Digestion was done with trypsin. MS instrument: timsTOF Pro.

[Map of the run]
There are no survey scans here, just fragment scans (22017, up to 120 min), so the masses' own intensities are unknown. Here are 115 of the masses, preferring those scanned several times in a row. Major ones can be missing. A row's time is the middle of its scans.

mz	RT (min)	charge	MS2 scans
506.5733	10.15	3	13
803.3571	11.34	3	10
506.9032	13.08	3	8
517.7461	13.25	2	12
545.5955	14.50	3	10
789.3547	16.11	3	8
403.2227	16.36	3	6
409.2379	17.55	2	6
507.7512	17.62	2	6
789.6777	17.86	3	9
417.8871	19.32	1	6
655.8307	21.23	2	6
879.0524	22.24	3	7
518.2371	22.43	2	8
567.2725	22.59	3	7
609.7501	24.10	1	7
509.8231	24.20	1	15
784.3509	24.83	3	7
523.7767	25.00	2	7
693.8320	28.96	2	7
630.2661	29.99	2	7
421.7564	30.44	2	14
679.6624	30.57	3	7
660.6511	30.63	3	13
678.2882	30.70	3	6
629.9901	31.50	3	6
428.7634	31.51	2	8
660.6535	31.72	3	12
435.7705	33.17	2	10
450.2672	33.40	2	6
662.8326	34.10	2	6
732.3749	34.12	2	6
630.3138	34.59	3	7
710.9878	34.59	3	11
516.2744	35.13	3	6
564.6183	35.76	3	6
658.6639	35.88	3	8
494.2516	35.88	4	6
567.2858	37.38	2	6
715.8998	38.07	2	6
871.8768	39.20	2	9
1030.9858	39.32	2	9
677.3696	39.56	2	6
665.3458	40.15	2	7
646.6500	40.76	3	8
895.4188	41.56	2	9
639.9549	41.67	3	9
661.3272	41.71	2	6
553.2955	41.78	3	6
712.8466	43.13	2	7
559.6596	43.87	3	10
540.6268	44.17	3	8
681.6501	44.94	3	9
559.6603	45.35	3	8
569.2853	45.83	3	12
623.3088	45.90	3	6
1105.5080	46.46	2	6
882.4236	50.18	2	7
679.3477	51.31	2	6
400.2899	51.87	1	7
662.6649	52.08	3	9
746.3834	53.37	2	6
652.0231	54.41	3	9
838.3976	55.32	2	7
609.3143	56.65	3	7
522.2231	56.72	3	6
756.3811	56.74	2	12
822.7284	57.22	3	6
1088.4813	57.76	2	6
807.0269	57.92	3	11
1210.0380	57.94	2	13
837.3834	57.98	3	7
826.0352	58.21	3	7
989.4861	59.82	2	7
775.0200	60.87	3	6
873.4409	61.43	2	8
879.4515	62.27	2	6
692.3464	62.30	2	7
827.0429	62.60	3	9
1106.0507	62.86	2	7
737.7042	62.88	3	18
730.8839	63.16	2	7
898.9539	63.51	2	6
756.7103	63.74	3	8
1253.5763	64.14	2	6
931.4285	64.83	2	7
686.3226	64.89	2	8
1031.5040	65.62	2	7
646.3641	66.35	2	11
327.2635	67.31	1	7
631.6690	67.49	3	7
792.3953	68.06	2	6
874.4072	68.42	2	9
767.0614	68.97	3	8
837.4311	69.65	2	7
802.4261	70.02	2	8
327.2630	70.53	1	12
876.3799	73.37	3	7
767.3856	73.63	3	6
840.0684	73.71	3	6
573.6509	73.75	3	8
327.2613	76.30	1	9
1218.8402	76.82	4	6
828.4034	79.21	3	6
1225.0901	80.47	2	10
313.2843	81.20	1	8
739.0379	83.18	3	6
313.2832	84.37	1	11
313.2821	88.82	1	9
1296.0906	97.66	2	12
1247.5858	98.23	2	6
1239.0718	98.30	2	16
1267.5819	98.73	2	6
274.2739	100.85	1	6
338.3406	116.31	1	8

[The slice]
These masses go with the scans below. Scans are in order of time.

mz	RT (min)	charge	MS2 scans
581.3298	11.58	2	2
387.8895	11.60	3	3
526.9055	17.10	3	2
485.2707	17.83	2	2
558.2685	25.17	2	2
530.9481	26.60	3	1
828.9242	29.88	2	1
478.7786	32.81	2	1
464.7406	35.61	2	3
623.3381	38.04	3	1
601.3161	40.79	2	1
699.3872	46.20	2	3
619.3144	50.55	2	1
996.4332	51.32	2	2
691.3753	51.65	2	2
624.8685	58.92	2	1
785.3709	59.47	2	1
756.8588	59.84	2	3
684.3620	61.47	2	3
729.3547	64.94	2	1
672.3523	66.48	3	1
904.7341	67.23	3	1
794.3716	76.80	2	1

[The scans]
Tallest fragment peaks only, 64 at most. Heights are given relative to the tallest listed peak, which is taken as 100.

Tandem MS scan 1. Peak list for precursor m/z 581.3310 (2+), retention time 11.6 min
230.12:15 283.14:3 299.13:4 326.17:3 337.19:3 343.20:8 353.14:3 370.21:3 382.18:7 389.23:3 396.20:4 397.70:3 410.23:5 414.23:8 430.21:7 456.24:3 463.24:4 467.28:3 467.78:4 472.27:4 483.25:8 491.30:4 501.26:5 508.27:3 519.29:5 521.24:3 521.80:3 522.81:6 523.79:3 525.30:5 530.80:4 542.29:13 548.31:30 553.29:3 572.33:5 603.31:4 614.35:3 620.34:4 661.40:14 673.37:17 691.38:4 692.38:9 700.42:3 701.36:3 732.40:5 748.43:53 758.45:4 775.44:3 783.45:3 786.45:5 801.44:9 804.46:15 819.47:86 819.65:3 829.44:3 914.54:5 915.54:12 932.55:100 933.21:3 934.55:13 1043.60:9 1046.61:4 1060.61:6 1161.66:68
First choice: TQIASIGSTRK
P(correct): 0.99
Ion assignments:
y5: 548.31
y6: 661.40
y7: 748.43
y8: 819.47
y8++: 410.23
y9: 932.55
y10: 1060.61
b2: 230.12
b3: 343.20
b4: 414.23
b5: 501.26
b6: 614.35
y8-H2O: 801.44
y9-H2O: 914.54
y10-H2O++: 521.80
b3-NH3: 326.17
b5-H2O: 483.25
prec-H2O++: 572.33
prec: 1161.66

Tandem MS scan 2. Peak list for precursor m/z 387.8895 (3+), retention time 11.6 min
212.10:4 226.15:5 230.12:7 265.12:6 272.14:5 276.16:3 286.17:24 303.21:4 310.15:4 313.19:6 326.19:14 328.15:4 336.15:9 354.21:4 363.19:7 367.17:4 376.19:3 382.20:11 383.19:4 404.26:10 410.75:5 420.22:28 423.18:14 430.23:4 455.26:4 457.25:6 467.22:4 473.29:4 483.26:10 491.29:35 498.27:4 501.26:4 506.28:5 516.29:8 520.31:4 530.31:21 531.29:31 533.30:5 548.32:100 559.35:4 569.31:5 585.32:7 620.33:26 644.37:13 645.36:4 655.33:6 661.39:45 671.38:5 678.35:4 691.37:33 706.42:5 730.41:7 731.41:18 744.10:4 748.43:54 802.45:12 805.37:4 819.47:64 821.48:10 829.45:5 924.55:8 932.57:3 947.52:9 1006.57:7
Same neutral mass as scan 1, in a different charge state and at about the same time. Shared peaks include that scan's b2, b5, y5, y6, y7, y8 and y9.
First choice: TQIASIGSTRK
P(correct): 0.99
Ion assignments:
y2: 303.21
y3: 404.26
y4: 491.29
y5: 548.32
y6: 661.39
y7: 748.43
y8: 819.47
y9: 932.57
y10+++: 354.21
b2: 230.12
b5: 501.26
b7: 671.38
y4-H2O: 473.29
y5-H2O: 530.31
y5-NH3: 531.29
y6-NH3: 644.37
y7-H2O: 730.41
y7-NH3: 731.41
y8-NH3: 802.45
b2-H2O: 212.10
b5-H2O: 483.26
internal QIA: 313.19

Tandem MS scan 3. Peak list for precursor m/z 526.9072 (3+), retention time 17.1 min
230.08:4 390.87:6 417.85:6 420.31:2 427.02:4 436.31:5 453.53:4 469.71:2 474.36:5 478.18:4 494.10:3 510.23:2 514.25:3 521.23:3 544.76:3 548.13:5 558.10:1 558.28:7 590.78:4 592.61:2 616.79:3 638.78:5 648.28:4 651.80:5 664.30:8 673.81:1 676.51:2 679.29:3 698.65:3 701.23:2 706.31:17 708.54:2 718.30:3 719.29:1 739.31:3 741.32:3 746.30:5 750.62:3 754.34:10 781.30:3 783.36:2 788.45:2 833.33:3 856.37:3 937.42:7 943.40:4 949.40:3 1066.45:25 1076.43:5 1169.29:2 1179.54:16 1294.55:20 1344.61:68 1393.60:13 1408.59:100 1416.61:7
First choice: AVNDLERM(ox)GDEASR
P(correct): 0.98
Ion assignments:
y7: 781.30
y8: 937.42
y9: 1066.45
y10: 1179.54
y11: 1294.55
y12: 1408.59
y13++: 754.34
y11-H2O++: 638.78
y12-CH4SO: 1344.61
prec-NH3+++: 521.23
internal ND: 230.08

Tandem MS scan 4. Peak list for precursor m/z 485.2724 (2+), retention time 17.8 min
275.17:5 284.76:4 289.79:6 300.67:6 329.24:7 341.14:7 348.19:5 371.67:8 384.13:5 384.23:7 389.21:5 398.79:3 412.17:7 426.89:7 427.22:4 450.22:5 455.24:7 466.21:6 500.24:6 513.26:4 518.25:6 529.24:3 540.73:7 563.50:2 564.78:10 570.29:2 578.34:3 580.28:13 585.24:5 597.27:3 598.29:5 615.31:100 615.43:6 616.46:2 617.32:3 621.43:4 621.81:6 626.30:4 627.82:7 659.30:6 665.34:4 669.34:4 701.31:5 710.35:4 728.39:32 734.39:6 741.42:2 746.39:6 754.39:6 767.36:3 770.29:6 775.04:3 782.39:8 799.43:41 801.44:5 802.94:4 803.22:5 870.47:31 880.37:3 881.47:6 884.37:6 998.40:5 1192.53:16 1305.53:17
First choice: VAALPENAGK
P(correct): 0.99
Ion assignments:
y3: 275.17
y4: 389.21
y5: 518.25
y6: 615.31
y7: 728.39
y8: 799.43
y9: 870.47
y5-H2O: 500.24
y8-NH3: 782.39
y9-NH3++: 427.22

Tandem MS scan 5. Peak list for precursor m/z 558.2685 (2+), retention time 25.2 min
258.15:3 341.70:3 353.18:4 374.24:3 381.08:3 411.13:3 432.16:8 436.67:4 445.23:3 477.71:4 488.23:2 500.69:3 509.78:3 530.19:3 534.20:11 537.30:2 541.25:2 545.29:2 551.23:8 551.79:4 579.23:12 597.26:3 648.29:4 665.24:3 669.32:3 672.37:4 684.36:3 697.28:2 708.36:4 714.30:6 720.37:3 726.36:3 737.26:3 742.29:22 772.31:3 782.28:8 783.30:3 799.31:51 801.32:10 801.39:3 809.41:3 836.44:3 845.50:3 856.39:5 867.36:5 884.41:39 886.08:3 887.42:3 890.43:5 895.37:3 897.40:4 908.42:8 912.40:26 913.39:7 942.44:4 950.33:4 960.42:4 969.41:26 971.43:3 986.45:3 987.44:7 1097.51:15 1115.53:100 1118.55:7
First choice: RDC(cam)FYGIGK
P(correct): 0.99
Ion assignments:
y4: 374.24
y5: 537.30
y6: 684.36
b3: 432.16
b4: 579.23
b5: 742.29
b6: 799.31
b7: 912.40
b8: 969.41
b6-NH3: 782.28
b7-NH3: 895.37
a4: 551.23
a5: 714.30

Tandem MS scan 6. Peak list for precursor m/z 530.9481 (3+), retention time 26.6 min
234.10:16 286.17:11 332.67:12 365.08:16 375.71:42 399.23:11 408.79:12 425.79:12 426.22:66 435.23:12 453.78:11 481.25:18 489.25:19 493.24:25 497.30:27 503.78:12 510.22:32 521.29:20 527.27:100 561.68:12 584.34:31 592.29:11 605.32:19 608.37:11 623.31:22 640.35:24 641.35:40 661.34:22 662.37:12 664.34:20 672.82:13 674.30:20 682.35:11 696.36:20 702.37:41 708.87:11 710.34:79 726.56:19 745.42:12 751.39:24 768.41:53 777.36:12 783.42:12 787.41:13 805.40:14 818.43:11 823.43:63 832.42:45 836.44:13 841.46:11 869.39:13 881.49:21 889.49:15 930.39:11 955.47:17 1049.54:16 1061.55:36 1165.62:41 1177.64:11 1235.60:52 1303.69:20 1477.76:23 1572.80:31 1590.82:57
First choice: LSSHVDAIQLTHNR
P(correct): 0.99
Ion assignments:
y3: 426.22
y4: 527.27
y5: 640.35
y6: 768.41
y7: 881.49
y11: 1303.69
y11+++: 435.23
y13: 1477.76
b7: 710.34
b8: 823.43
b11: 1165.62
b13++: 708.87
y6-NH3: 751.39
y6-H2O++: 375.71
y9-H2O: 1049.54
a7: 682.35

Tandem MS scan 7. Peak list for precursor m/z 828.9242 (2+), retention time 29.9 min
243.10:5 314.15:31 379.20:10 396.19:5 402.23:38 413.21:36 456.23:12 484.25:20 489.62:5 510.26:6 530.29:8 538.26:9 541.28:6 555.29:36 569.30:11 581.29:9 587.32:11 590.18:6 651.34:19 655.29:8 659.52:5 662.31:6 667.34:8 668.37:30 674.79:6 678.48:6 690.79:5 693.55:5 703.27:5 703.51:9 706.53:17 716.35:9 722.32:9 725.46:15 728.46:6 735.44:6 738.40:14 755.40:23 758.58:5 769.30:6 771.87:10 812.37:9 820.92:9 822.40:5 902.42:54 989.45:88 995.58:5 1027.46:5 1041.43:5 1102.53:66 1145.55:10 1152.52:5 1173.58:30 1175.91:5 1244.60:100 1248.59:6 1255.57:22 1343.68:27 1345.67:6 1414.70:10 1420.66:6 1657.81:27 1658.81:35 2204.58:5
First choice: NQAVAALSGEEGQPSAK
P(correct): 0.90
Ion assignments:
y4: 402.23
y5: 530.29
y6: 587.32
y7: 716.35
y9: 902.42
y10: 989.45
y11: 1102.53
y12: 1173.58
y13: 1244.60
y14: 1343.68
y15: 1414.70
b2: 243.10
b3: 314.15
b4: 413.21
b5: 484.25
b6: 555.29
b7: 668.37
b8: 755.40
b13: 1255.57
y6-H2O: 569.30
b4-NH3: 396.19
b6-NH3: 538.26
b7-NH3: 651.34

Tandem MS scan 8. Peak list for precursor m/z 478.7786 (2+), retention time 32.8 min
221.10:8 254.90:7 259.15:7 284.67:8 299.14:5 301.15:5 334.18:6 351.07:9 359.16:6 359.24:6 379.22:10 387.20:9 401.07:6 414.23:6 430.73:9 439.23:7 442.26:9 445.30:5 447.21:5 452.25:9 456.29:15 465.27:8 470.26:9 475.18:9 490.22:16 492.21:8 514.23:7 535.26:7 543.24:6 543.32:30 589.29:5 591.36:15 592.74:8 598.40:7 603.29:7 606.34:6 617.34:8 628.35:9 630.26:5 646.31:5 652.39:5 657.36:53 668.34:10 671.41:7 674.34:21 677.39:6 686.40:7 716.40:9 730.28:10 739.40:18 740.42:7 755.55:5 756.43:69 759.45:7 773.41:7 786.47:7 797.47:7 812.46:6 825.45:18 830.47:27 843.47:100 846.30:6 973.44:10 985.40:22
First choice: LSVNSPIAR
P(correct): 0.95
Ion assignments:
y3: 359.24
y4: 456.29
y5: 543.32
y6: 657.36
y7: 756.43
y8: 843.47
y7-NH3: 739.40
y8-H2O: 825.45
internal NSP: 299.14

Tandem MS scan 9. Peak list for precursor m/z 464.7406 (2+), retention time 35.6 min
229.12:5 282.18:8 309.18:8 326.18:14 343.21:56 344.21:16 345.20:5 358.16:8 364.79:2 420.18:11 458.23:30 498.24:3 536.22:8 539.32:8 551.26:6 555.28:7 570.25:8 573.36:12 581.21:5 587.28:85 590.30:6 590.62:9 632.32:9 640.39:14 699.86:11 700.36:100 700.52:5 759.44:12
First choice: DLLEDPAR
P(correct): 0.99
Ion assignments:
y3: 343.21
y4: 458.23
y5: 587.28
y6: 700.36
b2: 229.12
y3-NH3: 326.18
y5-NH3: 570.25
internal LED: 358.16

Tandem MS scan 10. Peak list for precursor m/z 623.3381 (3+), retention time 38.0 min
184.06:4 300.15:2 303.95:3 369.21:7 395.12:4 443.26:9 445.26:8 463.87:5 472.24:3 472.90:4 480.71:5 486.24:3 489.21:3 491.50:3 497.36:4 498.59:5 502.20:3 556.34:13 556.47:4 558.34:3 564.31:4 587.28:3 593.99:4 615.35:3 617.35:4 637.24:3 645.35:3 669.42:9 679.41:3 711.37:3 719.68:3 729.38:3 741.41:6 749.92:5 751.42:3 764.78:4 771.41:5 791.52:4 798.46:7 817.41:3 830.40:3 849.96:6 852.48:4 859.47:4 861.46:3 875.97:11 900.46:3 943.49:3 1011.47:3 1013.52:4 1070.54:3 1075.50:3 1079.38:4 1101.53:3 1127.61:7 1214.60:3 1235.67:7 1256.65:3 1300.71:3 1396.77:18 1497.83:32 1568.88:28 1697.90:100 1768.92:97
First choice: VAEATLRSNQEILPQAK
P(correct): 0.99
Ion assignments:
y4: 443.26
y5: 556.34
y6: 669.42
y7: 798.46
y10: 1127.61
y10++: 564.31
y12: 1396.77
y13: 1497.83
y14: 1568.88
y15: 1697.90
y16: 1768.92
b3: 300.15
b5: 472.24
b7: 741.41
b10: 1070.54
b16++: 861.46
y16-H2O++: 875.97
b15-NH3++: 817.41
prec-H2O+++: 617.35

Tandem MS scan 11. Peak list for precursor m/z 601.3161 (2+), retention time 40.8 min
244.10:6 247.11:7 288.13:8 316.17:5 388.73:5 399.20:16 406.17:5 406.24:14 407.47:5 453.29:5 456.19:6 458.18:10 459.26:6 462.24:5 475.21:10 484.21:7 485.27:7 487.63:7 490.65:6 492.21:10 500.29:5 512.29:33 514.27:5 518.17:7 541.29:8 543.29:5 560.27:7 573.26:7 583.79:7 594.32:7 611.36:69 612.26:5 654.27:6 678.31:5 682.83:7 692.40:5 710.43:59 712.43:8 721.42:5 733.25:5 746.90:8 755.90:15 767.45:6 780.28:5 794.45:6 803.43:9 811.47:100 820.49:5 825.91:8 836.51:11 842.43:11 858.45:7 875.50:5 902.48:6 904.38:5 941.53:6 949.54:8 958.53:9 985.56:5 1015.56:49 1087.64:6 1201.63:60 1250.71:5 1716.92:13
First choice: DAGFTVVISHR
P(correct): 0.99
Ion assignments:
y3: 399.20
y4: 512.29
y5: 611.36
y6: 710.43
y7: 811.47
y7++: 406.24
y8: 958.53
y9: 1015.56
b5: 492.21
b8: 803.43
b10++: 514.27
y7-NH3: 794.45
y8-NH3: 941.53
b6-H2O: 573.26
prec: 1201.63

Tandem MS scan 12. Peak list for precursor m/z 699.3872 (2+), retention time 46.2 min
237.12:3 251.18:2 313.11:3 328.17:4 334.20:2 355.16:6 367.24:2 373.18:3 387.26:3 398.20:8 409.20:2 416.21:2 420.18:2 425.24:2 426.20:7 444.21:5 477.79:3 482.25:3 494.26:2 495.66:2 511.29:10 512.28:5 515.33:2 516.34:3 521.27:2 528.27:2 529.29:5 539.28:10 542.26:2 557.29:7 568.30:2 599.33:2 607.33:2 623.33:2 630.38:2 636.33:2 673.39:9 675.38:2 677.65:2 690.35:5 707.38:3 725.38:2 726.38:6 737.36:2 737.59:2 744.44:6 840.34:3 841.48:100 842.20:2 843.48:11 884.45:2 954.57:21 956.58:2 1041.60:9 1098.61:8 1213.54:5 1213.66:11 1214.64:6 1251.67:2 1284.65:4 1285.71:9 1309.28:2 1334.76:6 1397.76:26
First choice: none found

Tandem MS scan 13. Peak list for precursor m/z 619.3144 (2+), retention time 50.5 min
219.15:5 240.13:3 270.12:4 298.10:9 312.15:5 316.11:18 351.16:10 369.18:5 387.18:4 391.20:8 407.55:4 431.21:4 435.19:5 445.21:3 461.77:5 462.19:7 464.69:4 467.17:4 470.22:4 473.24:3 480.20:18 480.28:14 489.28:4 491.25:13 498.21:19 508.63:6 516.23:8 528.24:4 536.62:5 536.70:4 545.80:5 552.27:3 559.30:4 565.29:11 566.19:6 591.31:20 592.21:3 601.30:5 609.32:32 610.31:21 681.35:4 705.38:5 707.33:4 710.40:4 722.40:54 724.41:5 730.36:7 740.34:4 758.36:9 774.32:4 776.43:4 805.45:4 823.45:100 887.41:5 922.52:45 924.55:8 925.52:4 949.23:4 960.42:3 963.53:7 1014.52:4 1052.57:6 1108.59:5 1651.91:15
First choice: EGEVTIEFVSK
P(correct): 0.99
Ion assignments:
y4: 480.28
y5: 609.32
y6: 722.40
y7: 823.45
y8: 922.52
y8++: 461.77
y10: 1108.59
b3: 316.11
b5: 516.23
b7: 758.36
y5-H2O: 591.31
y6-NH3: 705.38
y7-H2O: 805.45
y10-H2O++: 545.80
b3-H2O: 298.10
b5-H2O: 498.21
b7-H2O: 740.34
b8-H2O: 887.41
a7: 730.36
prec-H2O++: 610.31
internal TIEF: 491.25

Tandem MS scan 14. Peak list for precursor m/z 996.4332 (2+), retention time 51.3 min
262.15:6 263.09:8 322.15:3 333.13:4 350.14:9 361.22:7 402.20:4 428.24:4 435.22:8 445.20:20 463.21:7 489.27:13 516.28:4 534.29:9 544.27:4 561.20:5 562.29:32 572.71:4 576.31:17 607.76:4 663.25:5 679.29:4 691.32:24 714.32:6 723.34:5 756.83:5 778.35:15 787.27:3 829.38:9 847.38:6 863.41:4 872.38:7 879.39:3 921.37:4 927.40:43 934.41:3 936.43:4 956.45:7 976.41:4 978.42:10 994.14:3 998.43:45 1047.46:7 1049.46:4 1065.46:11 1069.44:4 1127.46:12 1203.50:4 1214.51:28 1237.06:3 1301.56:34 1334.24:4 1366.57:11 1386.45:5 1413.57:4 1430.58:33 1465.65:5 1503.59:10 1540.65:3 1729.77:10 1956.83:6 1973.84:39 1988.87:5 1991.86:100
First choice: DFSLVESSEAGM(ox)M(ox)SQVSR
P(correct): 0.99
Ion assignments:
y2: 262.15
y3: 361.22
y4: 489.27
y5: 576.31
y6: 723.34
y8: 927.40
y9: 998.43
y10: 1127.46
y11: 1214.51
y11++: 607.76
y12: 1301.56
y13: 1430.58
y16: 1729.77
b3: 350.14
b4: 463.21
b5: 562.29
b6: 691.32
b7: 778.35
b10: 1065.46
b14: 1503.59
y8-CH4SO: 863.41
y13-NH3: 1413.57
y14-CH4SO: 1465.65
y14-NH3++: 756.83
b4-H2O: 445.20
b5-H2O: 544.27
b8-H2O: 847.38
b9-H2O: 976.41
b10-H2O: 1047.46
a3: 322.15
a4: 435.22
a5: 534.29
prec: 1991.86

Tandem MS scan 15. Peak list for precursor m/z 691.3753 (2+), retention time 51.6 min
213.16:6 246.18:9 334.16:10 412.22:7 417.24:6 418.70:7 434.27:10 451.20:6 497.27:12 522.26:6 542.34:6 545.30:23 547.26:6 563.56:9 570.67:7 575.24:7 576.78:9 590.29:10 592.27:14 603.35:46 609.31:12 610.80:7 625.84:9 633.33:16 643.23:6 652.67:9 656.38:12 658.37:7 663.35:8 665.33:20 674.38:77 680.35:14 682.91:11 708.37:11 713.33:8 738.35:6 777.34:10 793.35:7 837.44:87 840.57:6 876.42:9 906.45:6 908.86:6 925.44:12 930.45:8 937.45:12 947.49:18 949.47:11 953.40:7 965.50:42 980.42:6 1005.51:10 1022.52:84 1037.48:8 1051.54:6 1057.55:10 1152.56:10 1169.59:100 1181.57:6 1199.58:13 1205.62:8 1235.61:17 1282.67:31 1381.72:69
First choice: VLFGQYAGSNVVK
P(correct): 0.99
Ion assignments:
y2: 246.18
y7: 674.38
y8: 837.44
y9: 965.50
y10: 1022.52
y11: 1169.59
y12: 1282.67
b2: 213.16
b4: 417.24
b5: 545.30
b6: 708.37
y9-H2O: 947.49
y11-NH3: 1152.56
y11-NH3++: 576.78
y12-NH3++: 633.33

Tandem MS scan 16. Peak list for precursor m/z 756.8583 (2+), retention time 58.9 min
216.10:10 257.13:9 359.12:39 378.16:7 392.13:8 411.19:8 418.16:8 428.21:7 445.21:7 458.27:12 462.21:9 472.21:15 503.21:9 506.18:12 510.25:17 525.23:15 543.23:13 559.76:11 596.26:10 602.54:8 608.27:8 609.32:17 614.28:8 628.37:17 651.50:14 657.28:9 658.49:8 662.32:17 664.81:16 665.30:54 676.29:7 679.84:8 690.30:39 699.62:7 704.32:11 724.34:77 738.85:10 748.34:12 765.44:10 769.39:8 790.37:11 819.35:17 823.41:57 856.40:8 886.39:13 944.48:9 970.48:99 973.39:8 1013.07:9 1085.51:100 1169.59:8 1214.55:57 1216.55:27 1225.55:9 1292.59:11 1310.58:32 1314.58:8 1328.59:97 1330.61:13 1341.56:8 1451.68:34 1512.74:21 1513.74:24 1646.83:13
First choice: AINEDFVDVYAEK
P(correct): 0.99
Ion assignments:
y4: 510.25
y5: 609.32
y6: 724.34
y7: 823.41
y8: 970.48
y9: 1085.51
y10: 1214.55
y11: 1328.59
y11++: 664.81
b4: 428.21
b5: 543.23
b6: 690.30
y11-H2O: 1310.58
b4-NH3: 411.19
b5-H2O: 525.23
b8-H2O: 886.39
prec-NH3++: 748.34

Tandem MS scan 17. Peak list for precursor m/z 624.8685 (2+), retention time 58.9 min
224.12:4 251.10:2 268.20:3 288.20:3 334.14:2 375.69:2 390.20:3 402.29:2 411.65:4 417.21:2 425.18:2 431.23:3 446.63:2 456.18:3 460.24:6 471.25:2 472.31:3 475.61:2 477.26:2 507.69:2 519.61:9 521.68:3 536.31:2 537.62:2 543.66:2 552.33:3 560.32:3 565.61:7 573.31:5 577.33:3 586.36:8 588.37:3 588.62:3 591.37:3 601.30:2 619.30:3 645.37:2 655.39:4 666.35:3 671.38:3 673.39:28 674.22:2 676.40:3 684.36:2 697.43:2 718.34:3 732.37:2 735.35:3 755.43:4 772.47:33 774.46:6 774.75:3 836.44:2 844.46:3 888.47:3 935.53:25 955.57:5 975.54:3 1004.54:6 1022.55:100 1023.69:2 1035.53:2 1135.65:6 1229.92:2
First choice: IISYVSNALIR
P(correct): 0.99
Ion assignments:
y2: 288.20
y5: 586.36
y6: 673.39
y7: 772.47
y8: 935.53
y9: 1022.55
y10: 1135.65
y6-H2O: 655.39
y7-NH3: 755.43
y9-H2O: 1004.54
b6-H2O: 645.37
internal SY: 251.10

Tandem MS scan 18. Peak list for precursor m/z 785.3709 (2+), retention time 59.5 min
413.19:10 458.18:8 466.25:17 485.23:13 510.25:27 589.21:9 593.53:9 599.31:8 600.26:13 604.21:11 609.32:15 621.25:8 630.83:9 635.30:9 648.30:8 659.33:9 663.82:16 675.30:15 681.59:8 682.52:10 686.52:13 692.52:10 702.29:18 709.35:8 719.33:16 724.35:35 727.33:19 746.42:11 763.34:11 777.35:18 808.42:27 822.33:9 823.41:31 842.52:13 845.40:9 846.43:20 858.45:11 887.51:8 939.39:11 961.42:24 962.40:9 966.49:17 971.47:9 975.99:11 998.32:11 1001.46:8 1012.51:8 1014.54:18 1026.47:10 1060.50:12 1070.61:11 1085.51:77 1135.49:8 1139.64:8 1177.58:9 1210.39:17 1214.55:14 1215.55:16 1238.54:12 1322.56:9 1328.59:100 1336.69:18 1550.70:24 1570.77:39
Against scan 16, the neutral mass is about 57.03 Da heavier. The peaks in common include scan 16's y4, y5, y6, y7, y9, y10 and y11. Shifted by that mass: scan 16's b4 to 485.23, b5 to 600.26.
First choice: (cam)-AINEDFVDVYAEK
P(correct): 0.75
Ion assignments:
y4: 510.25
y5: 609.32
y6: 724.35
y7: 823.41
y9: 1085.51
y10: 1214.55
y11: 1328.59
b4: 485.23
b5: 600.26
b8: 961.42
y10 isotope: 1215.55

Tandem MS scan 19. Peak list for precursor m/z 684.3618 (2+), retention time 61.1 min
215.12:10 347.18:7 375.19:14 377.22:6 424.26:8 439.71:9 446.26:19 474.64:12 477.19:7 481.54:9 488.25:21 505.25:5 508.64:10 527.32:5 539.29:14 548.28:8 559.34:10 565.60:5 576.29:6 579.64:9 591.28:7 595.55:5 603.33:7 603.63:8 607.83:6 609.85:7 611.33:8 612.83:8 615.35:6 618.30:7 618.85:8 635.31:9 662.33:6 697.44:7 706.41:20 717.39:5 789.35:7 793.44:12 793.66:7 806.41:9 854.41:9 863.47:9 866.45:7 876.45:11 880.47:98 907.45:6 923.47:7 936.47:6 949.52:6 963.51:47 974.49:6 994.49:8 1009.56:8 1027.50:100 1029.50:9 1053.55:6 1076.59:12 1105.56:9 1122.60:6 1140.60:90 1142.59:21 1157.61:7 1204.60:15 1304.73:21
First choice: AGVLM(ox)SSFIAEVK
P(correct): 0.99
Ion assignments:
y4: 446.26
y5: 559.34
y6: 706.41
y7: 793.44
y8: 880.47
y9: 1027.50
y10: 1140.60
b5: 488.25
b7: 662.33
y9-CH4SO: 963.51
y9-H2O++: 505.25
y10-CH4SO: 1076.59
y10-H2O: 1122.60
y11-H2O++: 611.33
b12-CH4SO: 1157.61

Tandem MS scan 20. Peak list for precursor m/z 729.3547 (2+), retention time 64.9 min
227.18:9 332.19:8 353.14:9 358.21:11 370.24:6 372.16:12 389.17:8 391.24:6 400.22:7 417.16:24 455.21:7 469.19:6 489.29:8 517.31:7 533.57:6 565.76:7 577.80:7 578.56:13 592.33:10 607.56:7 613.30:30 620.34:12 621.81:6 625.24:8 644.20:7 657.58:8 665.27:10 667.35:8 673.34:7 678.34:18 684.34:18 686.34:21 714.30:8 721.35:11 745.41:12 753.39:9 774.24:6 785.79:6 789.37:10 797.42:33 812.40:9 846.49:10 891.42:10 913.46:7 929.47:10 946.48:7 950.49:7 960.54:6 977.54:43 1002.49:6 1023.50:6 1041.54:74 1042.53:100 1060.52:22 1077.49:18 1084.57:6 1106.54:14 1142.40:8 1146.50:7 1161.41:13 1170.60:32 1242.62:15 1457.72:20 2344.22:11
First choice: TDAEPFIATFAM(ox)K
P(correct): 0.90
Ion assignments:
y5: 613.30
y6: 684.34
y7: 797.42
y9: 1041.54
y10: 1170.60
b4: 417.16
y6-CH4SO: 620.34
y9-CH4SO: 977.54
a4: 389.17
internal FIA: 332.19
internal PFI: 358.21

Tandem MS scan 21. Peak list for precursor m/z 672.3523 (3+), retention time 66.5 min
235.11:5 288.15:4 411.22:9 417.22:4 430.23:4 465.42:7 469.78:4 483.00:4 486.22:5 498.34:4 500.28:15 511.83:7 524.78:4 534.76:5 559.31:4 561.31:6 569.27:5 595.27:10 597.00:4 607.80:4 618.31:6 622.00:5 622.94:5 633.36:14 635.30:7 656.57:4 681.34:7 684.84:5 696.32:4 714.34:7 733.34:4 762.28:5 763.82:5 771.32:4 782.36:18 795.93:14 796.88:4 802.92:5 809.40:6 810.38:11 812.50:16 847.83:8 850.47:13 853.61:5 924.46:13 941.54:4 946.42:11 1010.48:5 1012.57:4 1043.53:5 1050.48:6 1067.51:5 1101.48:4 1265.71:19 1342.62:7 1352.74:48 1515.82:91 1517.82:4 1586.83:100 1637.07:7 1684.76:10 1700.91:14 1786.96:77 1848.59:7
First choice: DLSLAYSPGVAEPVREIAK
P(correct): 0.90
Ion assignments:
y7: 812.50
y8: 941.54
y9: 1012.57
y12: 1265.71
y12++: 633.36
y13: 1352.74
y14: 1515.82
y15: 1586.83
y16++: 850.47
y17: 1786.96
b5: 500.28
b4-H2O: 411.22
a3: 288.15

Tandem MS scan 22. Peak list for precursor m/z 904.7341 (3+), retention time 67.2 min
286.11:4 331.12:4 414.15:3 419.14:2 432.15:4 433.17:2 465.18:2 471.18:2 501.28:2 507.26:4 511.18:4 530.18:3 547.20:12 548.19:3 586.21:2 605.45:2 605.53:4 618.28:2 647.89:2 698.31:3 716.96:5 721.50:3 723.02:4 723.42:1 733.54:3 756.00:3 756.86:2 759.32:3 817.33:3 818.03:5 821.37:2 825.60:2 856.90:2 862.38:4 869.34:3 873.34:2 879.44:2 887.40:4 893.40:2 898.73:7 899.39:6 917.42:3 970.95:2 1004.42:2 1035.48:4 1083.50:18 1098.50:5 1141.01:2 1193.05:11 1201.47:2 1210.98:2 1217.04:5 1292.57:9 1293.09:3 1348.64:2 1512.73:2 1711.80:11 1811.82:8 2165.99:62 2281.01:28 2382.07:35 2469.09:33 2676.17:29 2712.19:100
First choice: GADSTDPEEVAEYIHNNTFDTTTGK
P(correct): 0.90
Ion assignments:
y10: 1098.50
y11++: 618.28
y12: 1348.64
y15: 1711.80
y19: 2165.99
y19++: 1083.50
y20: 2281.01
y20++: 1141.01
y21: 2382.07
y22: 2469.09
y23++: 1292.57
b4: 331.12
b6: 547.20
b12: 1201.47
prec-H2O+++: 898.73
prec: 2712.19
internal DSTD: 419.14

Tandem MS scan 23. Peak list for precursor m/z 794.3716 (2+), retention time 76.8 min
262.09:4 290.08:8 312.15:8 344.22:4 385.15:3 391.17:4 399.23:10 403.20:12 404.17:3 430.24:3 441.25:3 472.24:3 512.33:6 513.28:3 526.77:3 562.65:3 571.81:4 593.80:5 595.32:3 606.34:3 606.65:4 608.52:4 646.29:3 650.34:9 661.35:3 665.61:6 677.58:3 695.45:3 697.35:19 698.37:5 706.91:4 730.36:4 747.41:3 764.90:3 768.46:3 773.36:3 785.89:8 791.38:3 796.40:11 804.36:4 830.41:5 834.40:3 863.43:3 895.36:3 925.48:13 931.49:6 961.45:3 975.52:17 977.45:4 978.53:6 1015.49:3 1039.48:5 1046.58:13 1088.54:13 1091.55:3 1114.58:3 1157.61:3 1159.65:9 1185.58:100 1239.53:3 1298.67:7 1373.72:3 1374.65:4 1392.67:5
First choice: EC(cam)IPYEVGQAFFK
P(correct): 0.99
Ion assignments:
y3: 441.25
y6: 697.35
y8: 925.48
y9: 1088.54
y10: 1185.58
y11: 1298.67
b2: 290.08
b3-H2O: 385.15
a2: 262.09

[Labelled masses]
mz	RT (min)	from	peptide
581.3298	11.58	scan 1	TQIASIGSTRK
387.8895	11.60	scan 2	TQIASIGSTRK
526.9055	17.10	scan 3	AVNDLERM(ox)GDEASR
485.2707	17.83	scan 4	VAALPENAGK
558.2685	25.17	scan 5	RDC(cam)FYGIGK
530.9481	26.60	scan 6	LSSHVDAIQLTHNR
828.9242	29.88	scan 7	NQAVAALSGEEGQPSAK
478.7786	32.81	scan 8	LSVNSPIAR
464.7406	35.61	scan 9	DLLEDPAR
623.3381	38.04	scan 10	VAEATLRSNQEILPQAK
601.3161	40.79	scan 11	DAGFTVVISHR
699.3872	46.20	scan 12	unassigned
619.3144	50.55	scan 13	EGEVTIEFVSK
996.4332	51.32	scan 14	DFSLVESSEAGM(ox)M(ox)SQVSR
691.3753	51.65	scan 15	VLFGQYAGSNVVK
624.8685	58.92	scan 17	IISYVSNALIR
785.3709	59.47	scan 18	(cam)-AINEDFVDVYAEK (uncertain)
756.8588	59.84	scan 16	AINEDFVDVYAEK
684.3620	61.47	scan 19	AGVLM(ox)SSFIAEVK
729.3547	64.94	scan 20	TDAEPFIATFAM(ox)K
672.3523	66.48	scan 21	DLSLAYSPGVAEPVREIAK
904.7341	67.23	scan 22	GADSTDPEEVAEYIHNNTFDTTTGK
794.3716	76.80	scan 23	EC(cam)IPYEVGQAFFK